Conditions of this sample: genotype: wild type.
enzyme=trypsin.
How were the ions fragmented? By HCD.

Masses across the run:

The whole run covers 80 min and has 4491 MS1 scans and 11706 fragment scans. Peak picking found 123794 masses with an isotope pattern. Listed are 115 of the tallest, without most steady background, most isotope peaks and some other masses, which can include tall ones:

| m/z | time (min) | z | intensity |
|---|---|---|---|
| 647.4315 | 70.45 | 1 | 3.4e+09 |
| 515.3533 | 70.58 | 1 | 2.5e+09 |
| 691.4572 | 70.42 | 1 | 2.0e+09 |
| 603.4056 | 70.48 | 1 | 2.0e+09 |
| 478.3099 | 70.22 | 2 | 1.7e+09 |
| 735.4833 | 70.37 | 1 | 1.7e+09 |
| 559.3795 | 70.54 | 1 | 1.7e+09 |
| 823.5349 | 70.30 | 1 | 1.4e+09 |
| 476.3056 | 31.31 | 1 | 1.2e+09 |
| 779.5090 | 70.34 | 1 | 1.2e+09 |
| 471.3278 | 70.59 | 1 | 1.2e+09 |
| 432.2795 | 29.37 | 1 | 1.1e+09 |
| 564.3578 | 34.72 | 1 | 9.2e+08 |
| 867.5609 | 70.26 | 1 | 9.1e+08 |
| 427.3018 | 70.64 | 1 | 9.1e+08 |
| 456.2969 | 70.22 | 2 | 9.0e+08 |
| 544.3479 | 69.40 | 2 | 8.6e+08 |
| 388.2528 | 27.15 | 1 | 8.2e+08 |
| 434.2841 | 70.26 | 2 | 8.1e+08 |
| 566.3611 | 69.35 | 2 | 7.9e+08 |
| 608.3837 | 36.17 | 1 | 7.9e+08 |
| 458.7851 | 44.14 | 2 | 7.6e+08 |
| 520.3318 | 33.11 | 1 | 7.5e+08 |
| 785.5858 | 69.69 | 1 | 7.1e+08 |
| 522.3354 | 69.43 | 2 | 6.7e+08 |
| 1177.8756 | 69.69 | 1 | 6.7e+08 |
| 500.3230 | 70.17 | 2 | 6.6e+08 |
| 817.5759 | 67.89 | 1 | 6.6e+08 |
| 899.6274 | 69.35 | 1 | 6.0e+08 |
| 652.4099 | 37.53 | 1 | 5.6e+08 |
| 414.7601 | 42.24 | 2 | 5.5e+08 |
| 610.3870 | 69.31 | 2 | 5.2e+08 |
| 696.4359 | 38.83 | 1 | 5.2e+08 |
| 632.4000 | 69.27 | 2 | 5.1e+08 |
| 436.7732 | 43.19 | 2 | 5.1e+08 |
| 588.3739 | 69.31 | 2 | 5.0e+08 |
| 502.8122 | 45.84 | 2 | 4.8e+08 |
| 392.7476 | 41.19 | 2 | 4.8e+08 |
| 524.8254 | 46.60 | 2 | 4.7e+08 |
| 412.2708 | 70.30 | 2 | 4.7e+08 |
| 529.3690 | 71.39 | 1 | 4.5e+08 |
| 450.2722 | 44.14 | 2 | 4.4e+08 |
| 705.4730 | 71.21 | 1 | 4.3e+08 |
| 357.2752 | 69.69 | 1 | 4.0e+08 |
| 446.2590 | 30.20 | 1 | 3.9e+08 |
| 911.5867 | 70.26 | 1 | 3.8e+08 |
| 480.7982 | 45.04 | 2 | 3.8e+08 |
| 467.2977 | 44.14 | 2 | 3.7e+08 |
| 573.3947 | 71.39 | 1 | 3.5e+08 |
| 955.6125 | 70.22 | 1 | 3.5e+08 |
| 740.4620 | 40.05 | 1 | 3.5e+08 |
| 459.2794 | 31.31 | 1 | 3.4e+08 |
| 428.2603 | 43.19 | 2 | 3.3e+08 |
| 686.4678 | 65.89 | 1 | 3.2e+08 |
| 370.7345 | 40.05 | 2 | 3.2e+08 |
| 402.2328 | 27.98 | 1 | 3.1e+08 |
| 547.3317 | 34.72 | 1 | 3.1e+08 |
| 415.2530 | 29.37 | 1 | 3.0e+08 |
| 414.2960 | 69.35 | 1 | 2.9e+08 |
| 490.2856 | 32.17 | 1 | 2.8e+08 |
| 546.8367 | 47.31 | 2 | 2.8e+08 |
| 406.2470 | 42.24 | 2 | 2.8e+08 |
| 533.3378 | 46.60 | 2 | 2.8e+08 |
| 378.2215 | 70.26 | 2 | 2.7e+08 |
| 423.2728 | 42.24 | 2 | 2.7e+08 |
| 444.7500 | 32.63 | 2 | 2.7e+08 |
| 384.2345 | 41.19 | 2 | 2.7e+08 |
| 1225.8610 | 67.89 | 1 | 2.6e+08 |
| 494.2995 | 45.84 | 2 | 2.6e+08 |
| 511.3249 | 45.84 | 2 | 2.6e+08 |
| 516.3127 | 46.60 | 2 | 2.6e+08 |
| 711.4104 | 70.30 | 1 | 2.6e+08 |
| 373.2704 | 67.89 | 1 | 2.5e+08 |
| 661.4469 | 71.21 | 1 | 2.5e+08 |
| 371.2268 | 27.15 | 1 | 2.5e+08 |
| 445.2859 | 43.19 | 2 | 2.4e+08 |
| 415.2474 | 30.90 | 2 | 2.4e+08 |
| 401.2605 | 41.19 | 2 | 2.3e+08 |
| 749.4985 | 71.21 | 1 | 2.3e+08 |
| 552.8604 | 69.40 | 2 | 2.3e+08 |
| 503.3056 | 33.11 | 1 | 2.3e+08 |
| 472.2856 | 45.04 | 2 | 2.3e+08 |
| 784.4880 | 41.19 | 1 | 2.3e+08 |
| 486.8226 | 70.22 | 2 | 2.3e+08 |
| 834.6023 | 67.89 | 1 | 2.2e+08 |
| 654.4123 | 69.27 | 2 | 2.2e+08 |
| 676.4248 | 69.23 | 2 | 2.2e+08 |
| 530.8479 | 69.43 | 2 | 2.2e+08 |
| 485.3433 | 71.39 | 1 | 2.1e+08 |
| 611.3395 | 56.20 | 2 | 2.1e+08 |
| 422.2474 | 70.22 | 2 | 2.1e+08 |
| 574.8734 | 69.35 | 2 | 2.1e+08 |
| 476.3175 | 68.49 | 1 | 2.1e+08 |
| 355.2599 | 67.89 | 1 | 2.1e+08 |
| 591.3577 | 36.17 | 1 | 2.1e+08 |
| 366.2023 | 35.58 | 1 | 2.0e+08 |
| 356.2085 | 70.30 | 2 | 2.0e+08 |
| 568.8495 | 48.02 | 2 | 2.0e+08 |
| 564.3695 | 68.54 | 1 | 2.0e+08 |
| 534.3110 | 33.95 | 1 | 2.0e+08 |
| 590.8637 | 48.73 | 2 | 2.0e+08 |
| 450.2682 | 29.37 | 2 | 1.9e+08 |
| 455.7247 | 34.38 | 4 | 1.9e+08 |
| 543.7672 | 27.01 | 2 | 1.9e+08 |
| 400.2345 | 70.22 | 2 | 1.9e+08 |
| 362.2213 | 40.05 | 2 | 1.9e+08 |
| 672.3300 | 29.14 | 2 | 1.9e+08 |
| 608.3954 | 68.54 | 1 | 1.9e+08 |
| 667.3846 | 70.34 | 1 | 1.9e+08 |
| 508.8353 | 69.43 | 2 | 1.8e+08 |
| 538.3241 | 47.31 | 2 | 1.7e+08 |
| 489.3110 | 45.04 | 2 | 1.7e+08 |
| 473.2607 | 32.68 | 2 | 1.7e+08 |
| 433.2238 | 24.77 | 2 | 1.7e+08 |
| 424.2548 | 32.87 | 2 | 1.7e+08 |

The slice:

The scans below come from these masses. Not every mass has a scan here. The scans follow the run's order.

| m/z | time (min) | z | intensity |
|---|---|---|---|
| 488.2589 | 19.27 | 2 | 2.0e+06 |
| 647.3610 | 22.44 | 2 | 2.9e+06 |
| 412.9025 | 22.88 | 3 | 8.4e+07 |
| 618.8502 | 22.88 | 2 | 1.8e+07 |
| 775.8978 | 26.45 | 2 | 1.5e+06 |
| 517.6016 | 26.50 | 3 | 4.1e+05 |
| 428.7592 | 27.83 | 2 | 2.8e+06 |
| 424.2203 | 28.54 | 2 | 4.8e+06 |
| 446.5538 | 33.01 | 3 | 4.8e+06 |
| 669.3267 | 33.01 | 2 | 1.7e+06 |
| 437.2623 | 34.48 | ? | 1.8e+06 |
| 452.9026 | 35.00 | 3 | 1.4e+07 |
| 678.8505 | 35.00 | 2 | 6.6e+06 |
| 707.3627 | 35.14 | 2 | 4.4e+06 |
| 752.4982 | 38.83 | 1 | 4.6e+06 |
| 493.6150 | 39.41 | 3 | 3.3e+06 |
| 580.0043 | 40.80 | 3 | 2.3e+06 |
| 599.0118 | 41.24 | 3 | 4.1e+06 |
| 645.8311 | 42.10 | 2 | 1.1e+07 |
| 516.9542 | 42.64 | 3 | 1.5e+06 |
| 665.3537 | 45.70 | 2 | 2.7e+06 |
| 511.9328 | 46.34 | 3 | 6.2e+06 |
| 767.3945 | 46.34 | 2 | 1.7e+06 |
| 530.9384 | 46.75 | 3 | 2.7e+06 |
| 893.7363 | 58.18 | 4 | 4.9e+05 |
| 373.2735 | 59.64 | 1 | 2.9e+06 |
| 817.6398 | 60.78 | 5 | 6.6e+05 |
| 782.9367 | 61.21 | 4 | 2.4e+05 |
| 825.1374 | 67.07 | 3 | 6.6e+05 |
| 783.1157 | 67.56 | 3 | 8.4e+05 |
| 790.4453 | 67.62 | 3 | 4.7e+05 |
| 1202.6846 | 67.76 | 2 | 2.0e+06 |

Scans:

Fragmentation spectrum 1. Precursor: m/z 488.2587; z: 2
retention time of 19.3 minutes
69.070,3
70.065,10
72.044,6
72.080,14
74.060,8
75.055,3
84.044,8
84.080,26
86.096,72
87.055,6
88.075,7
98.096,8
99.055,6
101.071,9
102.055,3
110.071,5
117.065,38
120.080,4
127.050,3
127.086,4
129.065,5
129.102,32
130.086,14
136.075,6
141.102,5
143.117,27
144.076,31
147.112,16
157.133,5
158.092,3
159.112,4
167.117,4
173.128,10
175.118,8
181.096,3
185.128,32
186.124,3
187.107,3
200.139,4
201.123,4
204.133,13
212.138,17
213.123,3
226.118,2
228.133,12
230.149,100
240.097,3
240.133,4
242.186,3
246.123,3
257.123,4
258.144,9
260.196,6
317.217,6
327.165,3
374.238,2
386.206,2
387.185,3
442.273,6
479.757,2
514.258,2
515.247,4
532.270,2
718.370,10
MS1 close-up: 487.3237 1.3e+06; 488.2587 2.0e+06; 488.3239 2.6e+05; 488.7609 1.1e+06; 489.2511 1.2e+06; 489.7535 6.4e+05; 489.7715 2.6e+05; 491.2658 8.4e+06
Peptide: unassigned

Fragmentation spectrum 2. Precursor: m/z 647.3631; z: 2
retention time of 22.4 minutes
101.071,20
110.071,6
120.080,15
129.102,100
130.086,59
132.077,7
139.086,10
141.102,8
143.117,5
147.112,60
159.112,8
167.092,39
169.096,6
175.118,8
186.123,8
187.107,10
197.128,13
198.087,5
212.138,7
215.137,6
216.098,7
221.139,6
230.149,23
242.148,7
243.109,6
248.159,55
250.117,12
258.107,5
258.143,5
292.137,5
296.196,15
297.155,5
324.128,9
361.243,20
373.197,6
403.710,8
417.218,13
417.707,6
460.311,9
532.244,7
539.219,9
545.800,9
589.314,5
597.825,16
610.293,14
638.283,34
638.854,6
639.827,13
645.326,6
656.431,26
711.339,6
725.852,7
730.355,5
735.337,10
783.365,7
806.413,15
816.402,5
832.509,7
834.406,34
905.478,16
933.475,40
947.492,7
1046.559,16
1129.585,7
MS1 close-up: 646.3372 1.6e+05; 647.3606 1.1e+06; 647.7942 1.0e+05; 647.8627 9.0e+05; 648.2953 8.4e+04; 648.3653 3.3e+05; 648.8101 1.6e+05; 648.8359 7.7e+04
Peptide: VSQEH(cam)PVVLTK (fair, 70%)
Matched peaks: 101.07 (immonium Q); 110.07 (immonium H); 129.10 (y1-H2O); 130.09 (y1-NH3); 147.11 (y1); 159.11 (a2); 169.10 (b2-H2O); 187.11 (b2); 197.13 (int. PV); 198.09 (int. SQ-H2O); 215.14 (int. LT); 216.10 (int. SQ); 230.15 (y2-H2O); 248.16 (y2); 258.11 (int. QE); 292.14 (int. H(cam)P); 296.20 (int. PVV); 297.16 (b3-H2O); 324.13 (int. EH(cam)); 361.24 (y3); 417.71 (b7^2); 460.31 (y4); 539.22 (int. SQEH(cam)); 545.80 (y9-NH3^2); 589.31 (y10-NH3^2); 597.83 (y10^2); 610.29 (a5); 638.28 (b5); 656.43 (y6); 735.34 (b6); 806.41 (a7); 816.40 (b7-H2O); 834.41 (b7); 905.48 (a8); 933.48 (b8); 1046.56 (b9); 1129.59 (b10-H2O)

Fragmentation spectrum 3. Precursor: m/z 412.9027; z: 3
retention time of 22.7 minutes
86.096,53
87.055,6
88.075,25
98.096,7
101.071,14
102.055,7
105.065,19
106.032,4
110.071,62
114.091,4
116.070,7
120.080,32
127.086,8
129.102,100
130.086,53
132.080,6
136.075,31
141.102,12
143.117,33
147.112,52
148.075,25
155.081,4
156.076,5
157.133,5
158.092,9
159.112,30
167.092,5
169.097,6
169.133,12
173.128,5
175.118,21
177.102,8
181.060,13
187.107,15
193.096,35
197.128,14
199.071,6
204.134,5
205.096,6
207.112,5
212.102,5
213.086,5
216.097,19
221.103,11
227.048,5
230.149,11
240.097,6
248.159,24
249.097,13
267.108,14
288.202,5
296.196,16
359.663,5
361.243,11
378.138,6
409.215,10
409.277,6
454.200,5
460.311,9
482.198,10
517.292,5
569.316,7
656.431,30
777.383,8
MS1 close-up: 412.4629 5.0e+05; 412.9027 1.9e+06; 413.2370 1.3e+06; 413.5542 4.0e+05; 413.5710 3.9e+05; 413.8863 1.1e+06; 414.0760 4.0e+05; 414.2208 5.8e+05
Peptide: VSQEHPVVLTK (firm, 99%)
Matched peaks: 86.10 (immonium L/I); 101.07 (immonium Q); 102.06 (immonium E); 110.07 (immonium H); 116.07 (y2-NH3^2); 129.10 (y1-H2O); 130.09 (y1-NH3); 147.11 (y1); 159.11 (a2); 169.10 (b2-H2O); 187.11 (b2); 230.15 (y2-H2O); 248.16 (y2); 296.20 (int. PVV); 361.24 (y3); 409.28 (int. PVVL); 460.31 (y4); 482.20 (int. SQEH); 569.32 (y10^2); 656.43 (y6); 777.38 (b7)

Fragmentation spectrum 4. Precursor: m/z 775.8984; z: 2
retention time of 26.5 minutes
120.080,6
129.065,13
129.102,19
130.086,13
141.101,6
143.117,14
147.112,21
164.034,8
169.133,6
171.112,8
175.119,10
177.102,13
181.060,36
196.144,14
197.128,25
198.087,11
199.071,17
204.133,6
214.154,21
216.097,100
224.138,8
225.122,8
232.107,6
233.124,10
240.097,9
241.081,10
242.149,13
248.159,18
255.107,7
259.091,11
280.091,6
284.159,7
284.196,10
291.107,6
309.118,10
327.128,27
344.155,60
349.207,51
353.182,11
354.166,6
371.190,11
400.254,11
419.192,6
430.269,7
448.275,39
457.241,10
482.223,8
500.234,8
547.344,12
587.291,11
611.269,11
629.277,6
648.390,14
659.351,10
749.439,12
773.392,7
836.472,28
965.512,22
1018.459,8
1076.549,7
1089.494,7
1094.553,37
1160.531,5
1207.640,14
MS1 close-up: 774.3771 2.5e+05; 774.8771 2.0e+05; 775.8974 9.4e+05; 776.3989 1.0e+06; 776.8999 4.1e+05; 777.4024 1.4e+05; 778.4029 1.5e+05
Peptide: SQQIEESTTVVTTK (firm, 99%)
Matched peaks: 129.10 (y1-H2O); 130.09 (y1-NH3); 147.11 (y1); 198.09 (b2-H2O); 199.07 (b2-NH3); 214.15 (int. QI-CO); 216.10 (b2); 241.08 (int. EE-H2O); 242.15 (int. QI); 248.16 (y2); 259.09 (int. EE); 327.13 (b3-NH3); 344.16 (b3); 349.21 (y3); 353.18 (int. QIE-H2O); 371.19 (int. QIE); 430.27 (y4-H2O); 448.28 (y4); 457.24 (b4); 500.23 (int. QIEE); 547.34 (y5); 648.39 (y6); 659.35 (y12-H2O^2); 749.44 (y7); 836.47 (y8); 965.51 (y9); 1076.55 (y10-H2O); 1094.55 (y10); 1207.64 (y11)

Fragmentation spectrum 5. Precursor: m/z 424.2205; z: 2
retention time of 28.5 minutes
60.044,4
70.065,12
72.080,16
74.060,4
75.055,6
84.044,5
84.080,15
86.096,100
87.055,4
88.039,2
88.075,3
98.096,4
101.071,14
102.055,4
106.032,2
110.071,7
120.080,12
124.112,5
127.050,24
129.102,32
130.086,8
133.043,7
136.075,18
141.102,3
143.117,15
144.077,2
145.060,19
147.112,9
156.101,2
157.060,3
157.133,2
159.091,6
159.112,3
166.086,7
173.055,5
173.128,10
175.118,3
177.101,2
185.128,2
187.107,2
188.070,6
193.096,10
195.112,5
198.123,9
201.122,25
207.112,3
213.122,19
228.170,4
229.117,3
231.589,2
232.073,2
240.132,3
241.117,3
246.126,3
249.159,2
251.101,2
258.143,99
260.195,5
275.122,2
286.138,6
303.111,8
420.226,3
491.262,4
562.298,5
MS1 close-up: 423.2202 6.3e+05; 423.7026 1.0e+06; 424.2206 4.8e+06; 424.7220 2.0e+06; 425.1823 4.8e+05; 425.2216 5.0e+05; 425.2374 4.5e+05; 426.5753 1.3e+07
Peptide: (cam)-DLAAC(cam)IK (fair, 75%)
Matched peaks: 84.08 (immonium K-NH3); 86.10 (immonium L/I); 88.04 (immonium D); 129.10 (y1-H2O); 130.09 (y1-NH3); 133.04 (immonium C(cam)); 145.06 (a1); 147.11 (y1); 157.13 (int. LA-CO); 173.06 (b1); 185.13 (int. LA); 232.07 (int. AC(cam)); 258.14 (a2); 260.20 (y2); 286.14 (b2); 303.11 (int. AAC(cam)); 420.23 (y3); 491.26 (y4); 562.30 (y5)

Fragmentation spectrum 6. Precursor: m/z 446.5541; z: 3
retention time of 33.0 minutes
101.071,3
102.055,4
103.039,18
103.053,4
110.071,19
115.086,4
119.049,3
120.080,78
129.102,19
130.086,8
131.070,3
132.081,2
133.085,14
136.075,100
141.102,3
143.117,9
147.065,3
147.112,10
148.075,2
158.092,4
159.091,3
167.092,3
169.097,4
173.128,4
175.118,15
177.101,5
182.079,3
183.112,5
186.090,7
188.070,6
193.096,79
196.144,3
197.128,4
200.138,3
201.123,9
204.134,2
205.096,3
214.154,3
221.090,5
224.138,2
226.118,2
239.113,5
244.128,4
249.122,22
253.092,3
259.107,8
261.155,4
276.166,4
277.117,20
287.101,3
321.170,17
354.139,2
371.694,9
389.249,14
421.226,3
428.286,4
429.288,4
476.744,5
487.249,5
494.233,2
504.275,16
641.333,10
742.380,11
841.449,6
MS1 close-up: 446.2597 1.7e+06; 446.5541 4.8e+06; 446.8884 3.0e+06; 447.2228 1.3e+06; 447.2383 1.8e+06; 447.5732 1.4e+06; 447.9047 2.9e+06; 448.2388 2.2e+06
Peptide: GYFEVTHDITR (firm, 99%)
Matched peaks: 102.06 (immonium E); 110.07 (immonium H); 120.08 (immonium F); 136.08 (immonium Y); 158.09 (y1-NH3); 173.13 (int. VT-CO); 175.12 (y1); 183.11 (int. VT-H2O); 193.10 (a2); 201.12 (int. VT); 221.09 (b2); 239.11 (int. TH); 244.13 (y4-NH3^2); 249.12 (int. FE-CO); 253.09 (int. HD); 259.11 (int. FE-H2O); 276.17 (y2); 277.12 (int. FE); 321.17 (y5^2); 354.14 (int. THD); 371.69 (y6^2); 389.25 (y3); 421.23 (y7^2); 476.74 (y8-H2O^2); 487.25 (y4-NH3); 504.28 (y4); 641.33 (y5); 742.38 (y6); 841.45 (y7)

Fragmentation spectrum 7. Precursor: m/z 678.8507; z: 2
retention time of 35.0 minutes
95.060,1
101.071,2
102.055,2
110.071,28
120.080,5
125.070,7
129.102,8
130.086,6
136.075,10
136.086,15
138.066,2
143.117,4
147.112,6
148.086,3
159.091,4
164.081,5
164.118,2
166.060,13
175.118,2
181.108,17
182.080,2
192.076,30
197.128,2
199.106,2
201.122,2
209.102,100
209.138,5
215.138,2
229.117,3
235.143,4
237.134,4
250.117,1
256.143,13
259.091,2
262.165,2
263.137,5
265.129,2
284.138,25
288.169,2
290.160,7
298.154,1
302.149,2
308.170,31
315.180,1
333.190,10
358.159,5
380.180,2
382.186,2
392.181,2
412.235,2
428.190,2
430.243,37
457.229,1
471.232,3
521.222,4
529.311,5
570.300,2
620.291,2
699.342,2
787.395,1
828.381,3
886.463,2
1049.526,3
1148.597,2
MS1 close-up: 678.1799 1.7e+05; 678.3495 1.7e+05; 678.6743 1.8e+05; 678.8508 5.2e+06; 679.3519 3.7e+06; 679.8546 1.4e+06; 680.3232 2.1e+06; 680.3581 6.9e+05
Peptide: AHVYVEEVPWK (firm, 99%)
Matched peaks: 102.06 (immonium E); 110.07 (immonium H); 129.10 (y1-H2O); 130.09 (y1-NH3); 136.08 (immonium Y); 147.11 (y1); 159.09 (immonium W); 181.11 (a2); 197.13 (int. VP); 201.12 (int. VE-CO); 209.10 (b2); 209.14 (int. HV-CO); 229.12 (int. VE); 235.14 (int. VY-CO); 237.13 (int. HV); 256.14 (int. PW-CO); 259.09 (int. EE); 263.14 (int. VY); 284.14 (int. PW); 290.16 (b3-H2O); 308.17 (b3); 315.18 (y2-H2O); 333.19 (y2); 358.16 (int. VEE); 392.18 (int. YVE); 412.24 (y3-H2O); 430.24 (y3); 457.23 (int. VEEV); 471.23 (b4); 521.22 (int. YVEE); 529.31 (y4); 570.30 (b5); 699.34 (b6); 787.40 (y6); 828.38 (b7); 886.46 (y7); 1049.53 (y8); 1148.60 (y9)

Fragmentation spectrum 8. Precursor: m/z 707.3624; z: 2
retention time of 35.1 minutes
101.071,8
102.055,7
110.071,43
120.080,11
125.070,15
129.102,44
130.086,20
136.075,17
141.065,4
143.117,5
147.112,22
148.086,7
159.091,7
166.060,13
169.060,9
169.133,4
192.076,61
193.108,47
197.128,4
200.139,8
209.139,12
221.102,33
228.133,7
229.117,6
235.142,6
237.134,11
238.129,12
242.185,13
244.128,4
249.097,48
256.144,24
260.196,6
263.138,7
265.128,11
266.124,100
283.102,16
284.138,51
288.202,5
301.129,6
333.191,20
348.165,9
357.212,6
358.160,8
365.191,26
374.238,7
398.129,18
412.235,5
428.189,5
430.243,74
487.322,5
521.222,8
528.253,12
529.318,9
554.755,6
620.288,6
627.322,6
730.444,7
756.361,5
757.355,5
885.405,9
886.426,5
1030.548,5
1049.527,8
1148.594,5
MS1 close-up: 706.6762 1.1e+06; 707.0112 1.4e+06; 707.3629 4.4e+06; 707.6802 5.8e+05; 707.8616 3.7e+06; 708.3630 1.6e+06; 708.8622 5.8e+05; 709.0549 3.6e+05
Peptide: AH(cam)VYVEEVPWK (tentative, 40%) / (cam)-AHVYVEEVPWK (speculative, 30%)
Same sequence; the site is what is uncertain.
Matched peaks (best match): 102.06 (immonium E); 110.07 (immonium H); 129.10 (y1-H2O); 130.09 (y1-NH3); 136.08 (immonium Y); 147.11 (y1); 159.09 (immonium W); 238.13 (a2); 266.12 (b2); 333.19 (y2); 358.16 (int. VEE); 365.19 (b3); 412.24 (y3-H2O); 430.24 (y3); 521.22 (int. YVEE); 528.25 (b4); 627.32 (b5); 756.36 (b6); 885.41 (b7); 1049.53 (y8); 1148.59 (y9)

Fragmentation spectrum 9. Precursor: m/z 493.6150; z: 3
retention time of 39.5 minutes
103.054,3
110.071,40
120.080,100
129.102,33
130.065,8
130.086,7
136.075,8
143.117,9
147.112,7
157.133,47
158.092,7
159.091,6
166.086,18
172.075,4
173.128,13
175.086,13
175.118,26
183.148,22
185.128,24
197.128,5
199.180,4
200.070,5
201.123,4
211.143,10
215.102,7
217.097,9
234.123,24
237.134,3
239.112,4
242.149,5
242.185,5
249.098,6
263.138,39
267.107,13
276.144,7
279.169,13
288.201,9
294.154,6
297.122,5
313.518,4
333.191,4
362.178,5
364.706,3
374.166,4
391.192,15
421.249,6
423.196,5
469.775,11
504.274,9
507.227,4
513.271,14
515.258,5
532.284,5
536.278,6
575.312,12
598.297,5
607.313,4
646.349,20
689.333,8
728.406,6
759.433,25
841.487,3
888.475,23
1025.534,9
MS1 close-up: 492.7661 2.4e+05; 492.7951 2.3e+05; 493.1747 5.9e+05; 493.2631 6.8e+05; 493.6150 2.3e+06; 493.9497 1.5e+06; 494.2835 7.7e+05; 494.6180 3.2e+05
Peptide: LAIGVHELAAISER (firm, 99%)
Matched peaks: 110.07 (immonium H); 157.13 (a2); 158.09 (y1-NH3); 175.12 (y1); 185.13 (b2); 242.15 (int. AIG); 294.15 (int. GVH); 374.17 (y3-NH3); 391.19 (y3); 423.20 (int. GVHE); 504.27 (y4); 513.27 (y9^2); 575.31 (y5); 646.35 (y6); 759.43 (y7); 888.48 (y8); 1025.53 (y9)

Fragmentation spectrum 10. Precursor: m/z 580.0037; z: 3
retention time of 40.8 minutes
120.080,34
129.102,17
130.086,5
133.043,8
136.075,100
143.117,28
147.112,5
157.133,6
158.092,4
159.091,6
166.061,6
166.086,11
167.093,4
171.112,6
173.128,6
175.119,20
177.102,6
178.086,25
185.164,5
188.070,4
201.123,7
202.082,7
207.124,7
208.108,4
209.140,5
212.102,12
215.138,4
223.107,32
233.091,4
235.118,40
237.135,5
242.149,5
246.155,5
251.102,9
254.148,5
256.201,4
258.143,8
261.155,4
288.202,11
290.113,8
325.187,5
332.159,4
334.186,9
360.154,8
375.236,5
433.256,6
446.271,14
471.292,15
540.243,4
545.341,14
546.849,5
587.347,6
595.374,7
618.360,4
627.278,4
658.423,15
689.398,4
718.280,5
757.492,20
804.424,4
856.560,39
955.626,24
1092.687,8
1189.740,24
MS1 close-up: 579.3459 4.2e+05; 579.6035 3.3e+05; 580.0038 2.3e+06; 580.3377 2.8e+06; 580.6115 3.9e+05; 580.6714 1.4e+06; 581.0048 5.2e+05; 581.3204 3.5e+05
Peptide: YSGLQPHVVVLVATVR (firm, 99%)
Matched peaks: 136.08 (immonium Y); 143.12 (int. GL-CO); 158.09 (y1-NH3); 171.11 (int. GL); 173.13 (int. TV-CO); 175.12 (y1); 201.12 (int. TV); 207.12 (int. PH-CO); 209.14 (int. HV-CO); 223.11 (a2); 233.09 (b2-H2O); 235.12 (int. PH); 237.14 (int. HV); 242.15 (int. LQ); 251.10 (b2); 258.14 (int. SGL); 290.11 (b3-H2O); 334.19 (int. PHV); 375.24 (y3); 433.26 (int. PHVV); 446.27 (y4); 545.34 (y5); 546.85 (y10^2); 595.37 (y11^2); 658.42 (y6); 757.49 (y7); 856.56 (y8); 955.63 (y9); 1092.69 (y10); 1189.74 (y11)

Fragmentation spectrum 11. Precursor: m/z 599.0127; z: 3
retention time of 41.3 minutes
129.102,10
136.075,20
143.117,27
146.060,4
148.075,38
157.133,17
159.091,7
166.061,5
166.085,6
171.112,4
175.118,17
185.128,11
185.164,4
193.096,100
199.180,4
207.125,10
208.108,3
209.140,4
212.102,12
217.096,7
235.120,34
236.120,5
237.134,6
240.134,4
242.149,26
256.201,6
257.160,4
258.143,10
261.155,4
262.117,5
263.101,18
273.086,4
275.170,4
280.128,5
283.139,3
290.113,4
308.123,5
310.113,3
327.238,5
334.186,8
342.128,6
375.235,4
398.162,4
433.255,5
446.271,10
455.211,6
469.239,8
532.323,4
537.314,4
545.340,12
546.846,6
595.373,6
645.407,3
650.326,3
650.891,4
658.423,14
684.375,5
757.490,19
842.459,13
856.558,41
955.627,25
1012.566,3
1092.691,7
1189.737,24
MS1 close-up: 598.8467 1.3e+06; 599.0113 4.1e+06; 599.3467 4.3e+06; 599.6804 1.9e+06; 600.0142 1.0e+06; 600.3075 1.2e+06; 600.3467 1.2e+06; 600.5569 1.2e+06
Compared with scan 10, the neutral mass is about 57.03 Da heavier. Shared peaks include scan 10's y6, y7, y8, y9, y10, y10^2, y11 and y11^2. Moved by the same mass: scan 10's b2 to 308.12.
Peptide: (cam)-YSGLQPHVVVLVATVR (fair, 70%)
Matched peaks: 136.08 (immonium Y); 143.12 (int. GL-CO); 171.11 (int. GL); 175.12 (y1); 193.10 (a1); 207.13 (int. PH-CO); 209.14 (int. HV-CO); 235.12 (int. PH); 237.13 (int. HV); 240.13 (int. SGL-H2O); 242.15 (int. LQ); 257.16 (y2-NH3); 258.14 (int. SGL); 280.13 (a2); 290.11 (b2-H2O); 308.12 (b2); 334.19 (int. PHV); 375.24 (y3); 433.26 (int. PHVV); 446.27 (y4); 532.32 (int. PHVVV); 545.34 (y5); 546.85 (y10^2); 595.37 (y11^2); 645.41 (int. PHVVVL); 650.89 (y12-NH3^2); 658.42 (y6); 757.49 (y7); 856.56 (y8); 955.63 (y9); 1092.69 (y10); 1189.74 (y11)

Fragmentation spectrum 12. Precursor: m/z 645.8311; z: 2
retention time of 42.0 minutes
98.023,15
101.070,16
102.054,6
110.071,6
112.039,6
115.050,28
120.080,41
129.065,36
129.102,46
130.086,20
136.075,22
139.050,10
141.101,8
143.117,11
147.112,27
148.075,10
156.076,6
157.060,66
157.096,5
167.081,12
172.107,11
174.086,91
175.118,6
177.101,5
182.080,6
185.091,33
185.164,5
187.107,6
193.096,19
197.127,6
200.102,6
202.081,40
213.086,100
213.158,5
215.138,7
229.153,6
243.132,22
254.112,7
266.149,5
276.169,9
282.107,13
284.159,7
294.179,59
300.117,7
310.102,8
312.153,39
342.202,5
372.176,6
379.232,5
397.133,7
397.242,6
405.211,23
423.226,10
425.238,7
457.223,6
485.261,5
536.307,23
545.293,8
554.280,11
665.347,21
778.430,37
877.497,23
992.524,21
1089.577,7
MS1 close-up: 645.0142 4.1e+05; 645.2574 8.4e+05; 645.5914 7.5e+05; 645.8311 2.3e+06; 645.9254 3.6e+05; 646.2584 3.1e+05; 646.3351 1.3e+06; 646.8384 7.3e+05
Peptide: NSPDVLEIEFK (firm, 99%)
Matched peaks: 102.05 (immonium E); 120.08 (immonium F); 129.10 (y1-H2O); 130.09 (y1-NH3); 147.11 (y1); 157.10 (int. SP-CO); 167.08 (int. SP-H2O); 174.09 (a2); 185.09 (int. SP); 185.16 (int. VL-CO); 202.08 (b2); 213.09 (int. PD); 213.16 (int. VL); 215.14 (int. LE-CO); 243.13 (int. LE); 276.17 (y2-H2O); 282.11 (b3-NH3); 294.18 (y2); 300.12 (int. SPD); 312.15 (int. PDV); 342.20 (int. VLE); 372.18 (int. EIE); 397.13 (b4-NH3); 405.21 (y3-H2O); 423.23 (y3); 425.24 (int. PDVL); 485.26 (int. LEIE); 536.31 (y4); 545.29 (y9^2); 554.28 (int. PDVLE); 665.35 (y5); 778.43 (y6); 877.50 (y7); 992.52 (y8); 1089.58 (y9)

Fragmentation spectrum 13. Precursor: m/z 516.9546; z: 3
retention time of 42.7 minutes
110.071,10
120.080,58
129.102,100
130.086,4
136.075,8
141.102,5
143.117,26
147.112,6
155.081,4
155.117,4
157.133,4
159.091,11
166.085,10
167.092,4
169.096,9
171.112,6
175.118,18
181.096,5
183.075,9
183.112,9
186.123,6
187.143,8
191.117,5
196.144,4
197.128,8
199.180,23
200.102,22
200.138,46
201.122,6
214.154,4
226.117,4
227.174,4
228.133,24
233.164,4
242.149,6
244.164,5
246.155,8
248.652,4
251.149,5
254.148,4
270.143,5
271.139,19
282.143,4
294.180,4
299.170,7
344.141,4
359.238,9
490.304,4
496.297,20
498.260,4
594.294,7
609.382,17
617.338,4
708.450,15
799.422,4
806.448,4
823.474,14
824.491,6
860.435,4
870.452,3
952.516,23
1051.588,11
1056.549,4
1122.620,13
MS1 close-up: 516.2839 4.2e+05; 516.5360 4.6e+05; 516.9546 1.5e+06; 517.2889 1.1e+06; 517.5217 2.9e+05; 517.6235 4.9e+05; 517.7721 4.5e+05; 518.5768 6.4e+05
Peptide: (cam)-VAAQAVEDVLHIAR (fair, 70%)
Matched peaks: 110.07 (immonium H); 129.10 (a1); 143.12 (int. AV-CO); 171.11 (int. AV); 175.12 (y1); 200.10 (int. AQ); 200.14 (a2); 228.13 (b2); 246.16 (y2); 248.65 (y4^2); 251.15 (int. LH); 271.14 (int. AAQ); 299.17 (b3); 344.14 (int. VED); 359.24 (y3); 496.30 (y4); 498.26 (b5); 609.38 (y5); 708.45 (y6); 806.45 (y7-NH3); 823.47 (y7); 952.52 (y8); 1051.59 (y9); 1122.62 (y10)

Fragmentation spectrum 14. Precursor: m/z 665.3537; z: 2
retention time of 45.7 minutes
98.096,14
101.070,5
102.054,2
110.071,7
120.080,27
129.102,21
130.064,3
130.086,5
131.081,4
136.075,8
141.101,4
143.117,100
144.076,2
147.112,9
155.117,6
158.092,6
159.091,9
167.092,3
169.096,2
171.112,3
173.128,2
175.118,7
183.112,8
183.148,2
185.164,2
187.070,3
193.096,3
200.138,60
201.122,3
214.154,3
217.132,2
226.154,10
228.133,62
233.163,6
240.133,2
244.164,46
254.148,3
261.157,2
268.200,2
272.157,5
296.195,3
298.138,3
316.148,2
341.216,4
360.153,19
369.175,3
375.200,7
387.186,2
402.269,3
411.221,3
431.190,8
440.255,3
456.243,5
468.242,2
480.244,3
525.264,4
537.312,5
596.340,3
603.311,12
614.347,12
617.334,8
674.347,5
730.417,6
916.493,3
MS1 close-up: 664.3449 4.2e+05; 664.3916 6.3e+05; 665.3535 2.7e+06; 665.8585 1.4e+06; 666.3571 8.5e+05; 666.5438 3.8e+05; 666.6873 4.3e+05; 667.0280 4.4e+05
Peptide: (cam)-LGLDSLAPFDPK (good, 90%)
Matched peaks: 120.08 (immonium F); 129.10 (y1-H2O); 130.09 (y1-NH3); 141.10 (int. AP-CO); 143.12 (a1); 147.11 (y1); 169.10 (int. AP); 171.11 (b1); 173.13 (int. SL-CO); 183.11 (int. SL-H2O); 200.14 (a2); 201.12 (int. SL); 226.15 (y2-H2O); 228.13 (b2); 244.16 (y2); 254.15 (int. SLA-H2O); 272.16 (int. SLA); 298.14 (int. LDS-H2O); 316.15 (int. LDS); 341.22 (b3); 360.15 (int. PFD); 387.19 (int. DSLA); 431.19 (int. APFD); 456.24 (b4); 525.26 (b5-H2O); 603.31 (y5); 674.35 (y6)

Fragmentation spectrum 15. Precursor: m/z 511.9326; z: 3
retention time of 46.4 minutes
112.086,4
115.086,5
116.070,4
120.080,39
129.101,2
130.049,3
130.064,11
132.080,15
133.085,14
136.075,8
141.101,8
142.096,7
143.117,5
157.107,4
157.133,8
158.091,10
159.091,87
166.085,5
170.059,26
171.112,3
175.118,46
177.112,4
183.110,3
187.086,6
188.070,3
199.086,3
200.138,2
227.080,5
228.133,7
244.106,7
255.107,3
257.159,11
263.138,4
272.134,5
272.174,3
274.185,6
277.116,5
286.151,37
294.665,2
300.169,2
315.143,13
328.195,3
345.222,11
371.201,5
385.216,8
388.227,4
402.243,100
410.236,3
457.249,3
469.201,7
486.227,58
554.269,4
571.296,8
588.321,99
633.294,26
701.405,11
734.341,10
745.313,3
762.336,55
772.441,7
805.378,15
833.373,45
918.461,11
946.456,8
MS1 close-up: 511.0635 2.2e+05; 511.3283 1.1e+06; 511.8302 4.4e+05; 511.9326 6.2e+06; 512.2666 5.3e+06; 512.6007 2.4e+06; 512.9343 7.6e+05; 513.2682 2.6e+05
Peptide: RDVDFEAIWGAVR (firm, 99%)
Matched peaks: 112.09 (immonium R-NH3); 120.08 (immonium F); 143.12 (int. AV-CO); 157.11 (y1-H2O); 158.09 (y1-NH3); 159.09 (immonium W); 171.11 (int. AV); 175.12 (y1); 228.13 (int. GAV); 244.11 (int. WG); 255.11 (b2-NH3); 257.16 (y2-NH3); 272.13 (b2); 272.17 (int. IW-CO); 274.19 (y2); 277.12 (int. FE); 286.15 (y5-NH3^2); 294.67 (y5^2); 300.17 (int. IW); 315.14 (int. WGA); 328.20 (y3-NH3); 345.22 (y3); 371.20 (b3); 385.22 (y4-NH3); 402.24 (y4); 469.20 (b4-NH3); 486.23 (b4); 571.30 (y5-NH3); 588.32 (y5); 633.29 (b5); 701.41 (y6); 734.34 (a6); 745.31 (b6-NH3); 762.34 (b6); 772.44 (y7); 805.38 (a7); 833.37 (b7); 918.46 (a8); 946.46 (b8)

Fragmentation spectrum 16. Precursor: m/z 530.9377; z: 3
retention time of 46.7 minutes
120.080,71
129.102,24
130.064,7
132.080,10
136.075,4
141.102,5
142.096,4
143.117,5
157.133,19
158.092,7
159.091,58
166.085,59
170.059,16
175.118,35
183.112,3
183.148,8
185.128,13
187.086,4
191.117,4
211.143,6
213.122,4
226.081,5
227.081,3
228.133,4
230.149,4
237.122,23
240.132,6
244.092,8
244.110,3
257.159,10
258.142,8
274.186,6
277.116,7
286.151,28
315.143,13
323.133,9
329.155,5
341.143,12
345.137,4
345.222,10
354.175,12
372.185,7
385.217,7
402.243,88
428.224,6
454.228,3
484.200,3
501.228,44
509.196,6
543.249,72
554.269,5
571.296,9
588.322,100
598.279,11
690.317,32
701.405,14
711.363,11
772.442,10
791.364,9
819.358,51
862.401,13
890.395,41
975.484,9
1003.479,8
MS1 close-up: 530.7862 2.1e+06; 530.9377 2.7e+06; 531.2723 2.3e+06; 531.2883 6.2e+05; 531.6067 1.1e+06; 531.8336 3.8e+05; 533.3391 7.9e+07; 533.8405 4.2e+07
Against scan 15, this peptide measures about 57.02 Da heavier. Recurring here: that scan's y1, y2, y3, y4, y5, y6 and y7. Shifted by that mass: that scan's b2 to 329.16, b3 to 428.22, b4 to 543.25, b5 to 690.32, b6 to 819.36.
Peptide: (cam)-RDVDFEAIWGAVR (fair, 70%)
Matched peaks: 120.08 (immonium F); 157.13 (int. AI-CO); 158.09 (y1-NH3); 159.09 (immonium W); 175.12 (y1); 185.13 (int. AI); 228.13 (int. GAV); 257.16 (y2-NH3); 274.19 (y2); 277.12 (int. FE); 286.15 (y5-NH3^2); 315.14 (int. WGA); 329.16 (b2); 345.22 (y3); 385.22 (y4-NH3); 402.24 (y4); 428.22 (b3); 543.25 (b4); 571.30 (y5-NH3); 588.32 (y5); 690.32 (b5); 701.41 (y6); 772.44 (y7); 791.36 (a6); 819.36 (b6); 862.40 (a7); 890.40 (b7); 975.48 (a8); 1003.48 (b8)

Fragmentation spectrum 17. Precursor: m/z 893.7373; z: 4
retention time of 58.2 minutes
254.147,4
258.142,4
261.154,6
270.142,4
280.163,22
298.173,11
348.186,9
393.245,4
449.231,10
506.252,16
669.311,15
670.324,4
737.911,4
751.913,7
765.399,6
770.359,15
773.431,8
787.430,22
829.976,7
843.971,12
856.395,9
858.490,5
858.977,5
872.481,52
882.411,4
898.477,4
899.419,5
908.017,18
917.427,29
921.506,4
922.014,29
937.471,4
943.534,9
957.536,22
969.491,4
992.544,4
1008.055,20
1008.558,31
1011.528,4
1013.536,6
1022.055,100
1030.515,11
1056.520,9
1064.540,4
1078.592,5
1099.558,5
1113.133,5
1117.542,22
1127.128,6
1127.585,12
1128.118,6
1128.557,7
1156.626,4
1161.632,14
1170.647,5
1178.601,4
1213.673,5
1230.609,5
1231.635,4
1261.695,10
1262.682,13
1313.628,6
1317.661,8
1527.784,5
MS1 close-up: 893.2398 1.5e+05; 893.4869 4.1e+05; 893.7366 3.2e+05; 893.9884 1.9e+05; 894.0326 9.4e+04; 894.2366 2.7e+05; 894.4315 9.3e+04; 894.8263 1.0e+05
Peptide: AGLC(cam)RRVLVQVSYAIGVAEPLSISIFTYGTSNK isolated at M+2 (firm, 99%)
Matched peaks: 261.15 (y2); 280.16 (int. PLS-H2O); 298.17 (int. PLS); 348.19 (y3); 449.23 (y4); 506.25 (y5); 669.31 (y6); 751.91 (b13^2); 770.36 (y7); 787.43 (b14^2); 843.97 (b15^2); 872.48 (b16^2); 899.42 (y8-H2O); 917.43 (y8); 922.01 (b17^2); 957.54 (b18^2); 1008.56 (b9-NH3); 1013.54 (b19-NH3^2); 1022.06 (b19^2); 1030.52 (y9); 1117.54 (y10); 1127.13 (b21^2); 1161.63 (b22-H2O^2); 1170.65 (b22^2); 1261.70 (b24-H2O^2); 1317.66 (y12); 1527.78 (y14)

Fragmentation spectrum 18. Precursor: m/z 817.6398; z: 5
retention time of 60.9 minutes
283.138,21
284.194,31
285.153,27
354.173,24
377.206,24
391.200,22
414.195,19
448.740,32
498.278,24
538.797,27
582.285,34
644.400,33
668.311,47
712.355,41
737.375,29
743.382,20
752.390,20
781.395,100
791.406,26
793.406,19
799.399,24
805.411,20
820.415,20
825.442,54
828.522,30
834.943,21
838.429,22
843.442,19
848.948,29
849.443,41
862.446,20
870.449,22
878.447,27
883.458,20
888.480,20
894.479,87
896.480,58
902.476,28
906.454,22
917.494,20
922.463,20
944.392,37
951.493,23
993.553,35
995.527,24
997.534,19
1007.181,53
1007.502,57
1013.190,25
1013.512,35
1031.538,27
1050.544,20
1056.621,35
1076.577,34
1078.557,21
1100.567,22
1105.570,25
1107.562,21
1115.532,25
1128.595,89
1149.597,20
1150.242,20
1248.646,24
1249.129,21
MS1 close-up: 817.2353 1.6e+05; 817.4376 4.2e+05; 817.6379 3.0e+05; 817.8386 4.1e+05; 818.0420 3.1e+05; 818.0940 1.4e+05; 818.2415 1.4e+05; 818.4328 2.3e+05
Peptide: none found

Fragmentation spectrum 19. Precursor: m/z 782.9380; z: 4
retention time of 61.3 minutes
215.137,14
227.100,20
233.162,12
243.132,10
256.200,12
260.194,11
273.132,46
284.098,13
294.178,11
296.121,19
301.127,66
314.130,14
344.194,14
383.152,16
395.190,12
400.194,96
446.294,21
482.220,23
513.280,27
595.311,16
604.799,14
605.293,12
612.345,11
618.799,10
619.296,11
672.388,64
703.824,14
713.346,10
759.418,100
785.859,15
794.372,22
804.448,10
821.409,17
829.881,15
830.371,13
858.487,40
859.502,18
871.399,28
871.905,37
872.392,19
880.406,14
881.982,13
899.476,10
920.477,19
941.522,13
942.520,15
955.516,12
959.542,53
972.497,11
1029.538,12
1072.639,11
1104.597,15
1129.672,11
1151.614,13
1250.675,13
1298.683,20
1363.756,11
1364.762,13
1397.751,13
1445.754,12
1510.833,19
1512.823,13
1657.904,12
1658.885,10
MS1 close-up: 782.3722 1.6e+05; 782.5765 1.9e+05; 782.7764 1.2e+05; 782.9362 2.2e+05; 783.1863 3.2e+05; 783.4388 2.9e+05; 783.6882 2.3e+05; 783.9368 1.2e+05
Peptide: NWVLVEKARVYYIAGFFLTVSPESVLK (firm, 99%)
Matched peaks: 215.14 (y4-NH3^2); 227.10 (int. PE); 260.19 (y2); 273.13 (a2); 284.10 (b2-NH3); 296.12 (int. SPE-H2O); 301.13 (b2); 314.13 (int. SPE); 400.19 (b3); 446.29 (y4); 513.28 (b4); 595.31 (b5-NH3); 612.35 (b5); 672.39 (y6); 759.42 (y7); 804.45 (y15^2); 858.49 (y8); 881.98 (b15^2); 941.52 (y9-H2O); 942.52 (y9-H2O isotope); 955.52 (b16^2); 959.54 (y9); 1250.68 (y22-NH3^2)

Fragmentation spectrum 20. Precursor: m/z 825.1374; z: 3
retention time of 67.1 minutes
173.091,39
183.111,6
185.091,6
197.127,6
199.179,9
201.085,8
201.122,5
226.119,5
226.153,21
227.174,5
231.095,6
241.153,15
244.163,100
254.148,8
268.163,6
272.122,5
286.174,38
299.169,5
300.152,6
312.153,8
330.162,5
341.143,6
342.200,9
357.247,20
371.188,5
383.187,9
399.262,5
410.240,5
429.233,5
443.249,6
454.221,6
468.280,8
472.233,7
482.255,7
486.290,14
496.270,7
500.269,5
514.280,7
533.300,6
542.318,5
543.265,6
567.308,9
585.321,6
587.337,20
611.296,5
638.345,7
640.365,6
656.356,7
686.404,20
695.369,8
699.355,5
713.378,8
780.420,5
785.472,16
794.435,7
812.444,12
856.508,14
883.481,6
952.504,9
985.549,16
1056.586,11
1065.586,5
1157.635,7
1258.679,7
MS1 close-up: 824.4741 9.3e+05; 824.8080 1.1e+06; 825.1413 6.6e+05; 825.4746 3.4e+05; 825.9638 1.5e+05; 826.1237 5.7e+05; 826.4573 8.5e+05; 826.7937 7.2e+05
Peptide: IPPGVFSKLENLLLLDLQH(cam)NR (speculative, 35%)
Matched peaks: 533.30 (y8^2); 611.30 (y4); 952.50 (y7); 1065.59 (y8)

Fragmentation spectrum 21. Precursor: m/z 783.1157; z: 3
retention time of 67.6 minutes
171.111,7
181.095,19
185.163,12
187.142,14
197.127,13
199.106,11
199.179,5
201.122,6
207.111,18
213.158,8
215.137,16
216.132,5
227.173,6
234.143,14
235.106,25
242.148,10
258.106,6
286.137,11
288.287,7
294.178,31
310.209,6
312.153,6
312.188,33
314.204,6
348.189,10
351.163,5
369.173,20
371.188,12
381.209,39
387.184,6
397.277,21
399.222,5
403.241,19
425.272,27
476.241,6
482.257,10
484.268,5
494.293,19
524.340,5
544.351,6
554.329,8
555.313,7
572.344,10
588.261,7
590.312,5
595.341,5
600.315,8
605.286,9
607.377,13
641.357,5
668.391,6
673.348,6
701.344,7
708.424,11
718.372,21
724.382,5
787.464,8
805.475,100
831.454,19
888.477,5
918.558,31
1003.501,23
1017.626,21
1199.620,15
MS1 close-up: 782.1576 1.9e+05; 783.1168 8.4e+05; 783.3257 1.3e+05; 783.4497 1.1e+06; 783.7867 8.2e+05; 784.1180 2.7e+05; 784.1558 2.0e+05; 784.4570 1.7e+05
Peptide: YALQELLGDITLVIPTLIFSK (good, 90%)
Matched peaks: 171.11 (int. LG); 181.10 (int. PT-H2O); 185.16 (int. LV-CO); 187.14 (int. IT-CO); 197.13 (int. IT-H2O); 199.11 (int. PT); 199.18 (int. LL-CO); 207.11 (a2); 213.16 (int. LV); 215.14 (int. IT); 216.13 (y2-H2O); 227.17 (int. LL); 234.14 (y2); 235.11 (b2); 242.15 (int. LQ); 258.11 (int. QE); 286.14 (int. LGD); 294.18 (int. IPT-H2O); 310.21 (int. VIP); 312.19 (int. IPT); 314.20 (int. TLV); 348.19 (b3); 371.19 (int. LQE); 381.21 (y3); 387.18 (int. GDIT); 399.22 (int. LLGD); 403.24 (y7^2); 425.27 (int. IPTL); 494.29 (y4); 588.26 (b5-NH3); 605.29 (b5); 607.38 (y5); 701.34 (b6-NH3); 708.42 (y6); 718.37 (b6); 787.46 (y7-H2O); 805.48 (y7); 831.45 (b7); 888.48 (b8); 918.56 (y8); 1003.50 (b9); 1017.63 (y9); 1199.62 (b11-H2O)

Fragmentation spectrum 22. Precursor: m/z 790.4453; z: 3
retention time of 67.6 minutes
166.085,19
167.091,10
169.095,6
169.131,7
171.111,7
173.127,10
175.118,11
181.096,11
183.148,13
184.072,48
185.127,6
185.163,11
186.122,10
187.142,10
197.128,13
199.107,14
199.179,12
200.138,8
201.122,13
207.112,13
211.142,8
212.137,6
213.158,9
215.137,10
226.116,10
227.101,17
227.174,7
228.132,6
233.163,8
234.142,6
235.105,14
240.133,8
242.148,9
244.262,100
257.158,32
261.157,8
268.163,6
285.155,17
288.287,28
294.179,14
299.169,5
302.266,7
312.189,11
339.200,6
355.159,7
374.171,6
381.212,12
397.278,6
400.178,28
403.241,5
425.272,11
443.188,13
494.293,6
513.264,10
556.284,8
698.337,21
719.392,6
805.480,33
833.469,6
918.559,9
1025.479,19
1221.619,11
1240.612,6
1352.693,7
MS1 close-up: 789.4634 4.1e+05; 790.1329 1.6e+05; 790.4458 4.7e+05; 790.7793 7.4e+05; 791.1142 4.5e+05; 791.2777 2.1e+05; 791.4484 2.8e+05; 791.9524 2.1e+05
Peptide: YALQELLGDITLVIPTLIFSK with a sodium ion in place of a proton (+21.982 Da); the site is not settled (tentative, 40%)
Matched peaks: 207.11 (a2); 234.14 (y2); 235.11 (b2); 381.21 (y3); 403.24 (y7^2); 494.29 (y4); 805.48 (y7); 918.56 (y8); 1025.48 (b9); 1352.69 (b12)

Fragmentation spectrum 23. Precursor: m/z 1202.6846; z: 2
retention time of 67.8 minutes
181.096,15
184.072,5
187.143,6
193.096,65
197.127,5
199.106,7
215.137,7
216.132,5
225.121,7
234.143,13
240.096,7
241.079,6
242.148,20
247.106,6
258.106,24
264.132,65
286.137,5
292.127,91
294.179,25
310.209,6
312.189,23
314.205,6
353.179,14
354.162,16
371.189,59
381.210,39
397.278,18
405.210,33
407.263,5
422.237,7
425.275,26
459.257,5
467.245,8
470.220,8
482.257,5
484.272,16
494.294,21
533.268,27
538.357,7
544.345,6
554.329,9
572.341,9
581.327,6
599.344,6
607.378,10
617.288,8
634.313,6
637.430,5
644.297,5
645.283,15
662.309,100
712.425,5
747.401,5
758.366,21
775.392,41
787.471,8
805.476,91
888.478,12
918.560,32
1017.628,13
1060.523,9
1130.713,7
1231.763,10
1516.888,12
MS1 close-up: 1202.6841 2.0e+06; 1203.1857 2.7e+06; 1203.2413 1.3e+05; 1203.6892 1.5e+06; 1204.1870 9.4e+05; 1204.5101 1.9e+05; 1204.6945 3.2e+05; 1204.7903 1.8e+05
Against scan 21, the neutral mass is about 57.03 Da heavier. The peaks in common include scan 21's y2, y3, y4, y5, y7, y8 and y9. Moved by the same mass: that scan's b2 to 292.13, b3 to 405.21, b5 to 662.31, b6 to 775.39, b7 to 888.48.
Peptide: (cam)-YALQELLGDITLVIPTLIFSK (fair, 70%)
Matched peaks: 181.10 (int. PT-H2O); 187.14 (int. IT-CO); 193.10 (a1); 197.13 (int. IT-H2O); 199.11 (int. PT); 215.14 (int. IT); 216.13 (y2-H2O); 234.14 (y2); 240.10 (int. QE-H2O); 242.15 (int. LQ); 258.11 (int. QE); 264.13 (a2); 286.14 (int. LGD); 292.13 (b2); 294.18 (int. IPT-H2O); 310.21 (int. VIP); 312.19 (int. IPT); 314.21 (int. TLV); 353.18 (int. LQE-H2O); 371.19 (int. LQE); 381.21 (y3); 405.21 (b3); 425.28 (int. IPTL); 484.27 (int. LQEL); 494.29 (y4); 533.27 (b4); 572.34 (int. PTLIF); 607.38 (y5); 634.31 (a5); 644.30 (b5-H2O); 645.28 (b5-NH3); 662.31 (b5); 747.40 (a6); 758.37 (b6-NH3); 775.39 (b6); 787.47 (y7-H2O); 805.48 (y7); 888.48 (b7); 918.56 (y8); 1017.63 (y9); 1060.52 (b9); 1130.71 (y10); 1231.76 (y11); 1516.89 (y14)

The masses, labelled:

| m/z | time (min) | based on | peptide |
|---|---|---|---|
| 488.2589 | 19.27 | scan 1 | unknown |
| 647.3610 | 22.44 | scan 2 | VSQEH(cam)PVVLTK (uncertain) |
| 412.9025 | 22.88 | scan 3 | VSQEHPVVLTK |
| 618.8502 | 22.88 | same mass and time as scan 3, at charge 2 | VSQEHPVVLTK |
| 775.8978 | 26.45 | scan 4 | SQQIEESTTVVTTK |
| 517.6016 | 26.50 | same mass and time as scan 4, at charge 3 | SQQIEESTTVVTTK |
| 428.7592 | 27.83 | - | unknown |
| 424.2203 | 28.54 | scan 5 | (cam)-DLAAC(cam)IK (uncertain) |
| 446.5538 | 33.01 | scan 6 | GYFEVTHDITR |
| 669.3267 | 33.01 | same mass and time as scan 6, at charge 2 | GYFEVTHDITR |
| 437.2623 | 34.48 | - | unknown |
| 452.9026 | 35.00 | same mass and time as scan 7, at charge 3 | AHVYVEEVPWK |
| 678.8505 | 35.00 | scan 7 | AHVYVEEVPWK |
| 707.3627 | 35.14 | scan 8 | AH(cam)VYVEEVPWK (only a guess) |
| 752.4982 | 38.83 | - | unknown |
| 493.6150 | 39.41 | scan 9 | LAIGVHELAAISER |
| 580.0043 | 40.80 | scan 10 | YSGLQPHVVVLVATVR |
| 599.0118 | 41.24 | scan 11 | (cam)-YSGLQPHVVVLVATVR (uncertain) |
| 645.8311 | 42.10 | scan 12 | NSPDVLEIEFK |
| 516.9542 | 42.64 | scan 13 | (cam)-VAAQAVEDVLHIAR (uncertain) |
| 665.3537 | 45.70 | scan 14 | (cam)-LGLDSLAPFDPK |
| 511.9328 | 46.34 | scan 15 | RDVDFEAIWGAVR |
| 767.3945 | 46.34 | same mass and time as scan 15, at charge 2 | RDVDFEAIWGAVR |
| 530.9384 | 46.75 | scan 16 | (cam)-RDVDFEAIWGAVR (uncertain) |
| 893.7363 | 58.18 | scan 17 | AGLC(cam)RRVLVQVSYAIGVAEPLSISIFTYGTSNK isolated at M+2 |
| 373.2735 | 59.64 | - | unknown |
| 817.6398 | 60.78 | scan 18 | unknown |
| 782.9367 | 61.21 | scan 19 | NWVLVEKARVYYIAGFFLTVSPESVLK |
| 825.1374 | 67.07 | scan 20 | IPPGVFSKLENLLLLDLQH(cam)NR (only a guess) |
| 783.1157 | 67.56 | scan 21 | YALQELLGDITLVIPTLIFSK |
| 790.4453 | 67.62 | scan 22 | YALQELLGDITLVIPTLIFSK and a sodium ion in place of a proton (+21.982 Da), position not fixed by the fragments (only a guess) |
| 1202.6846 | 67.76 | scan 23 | (cam)-YALQELLGDITLVIPTLIFSK (uncertain) |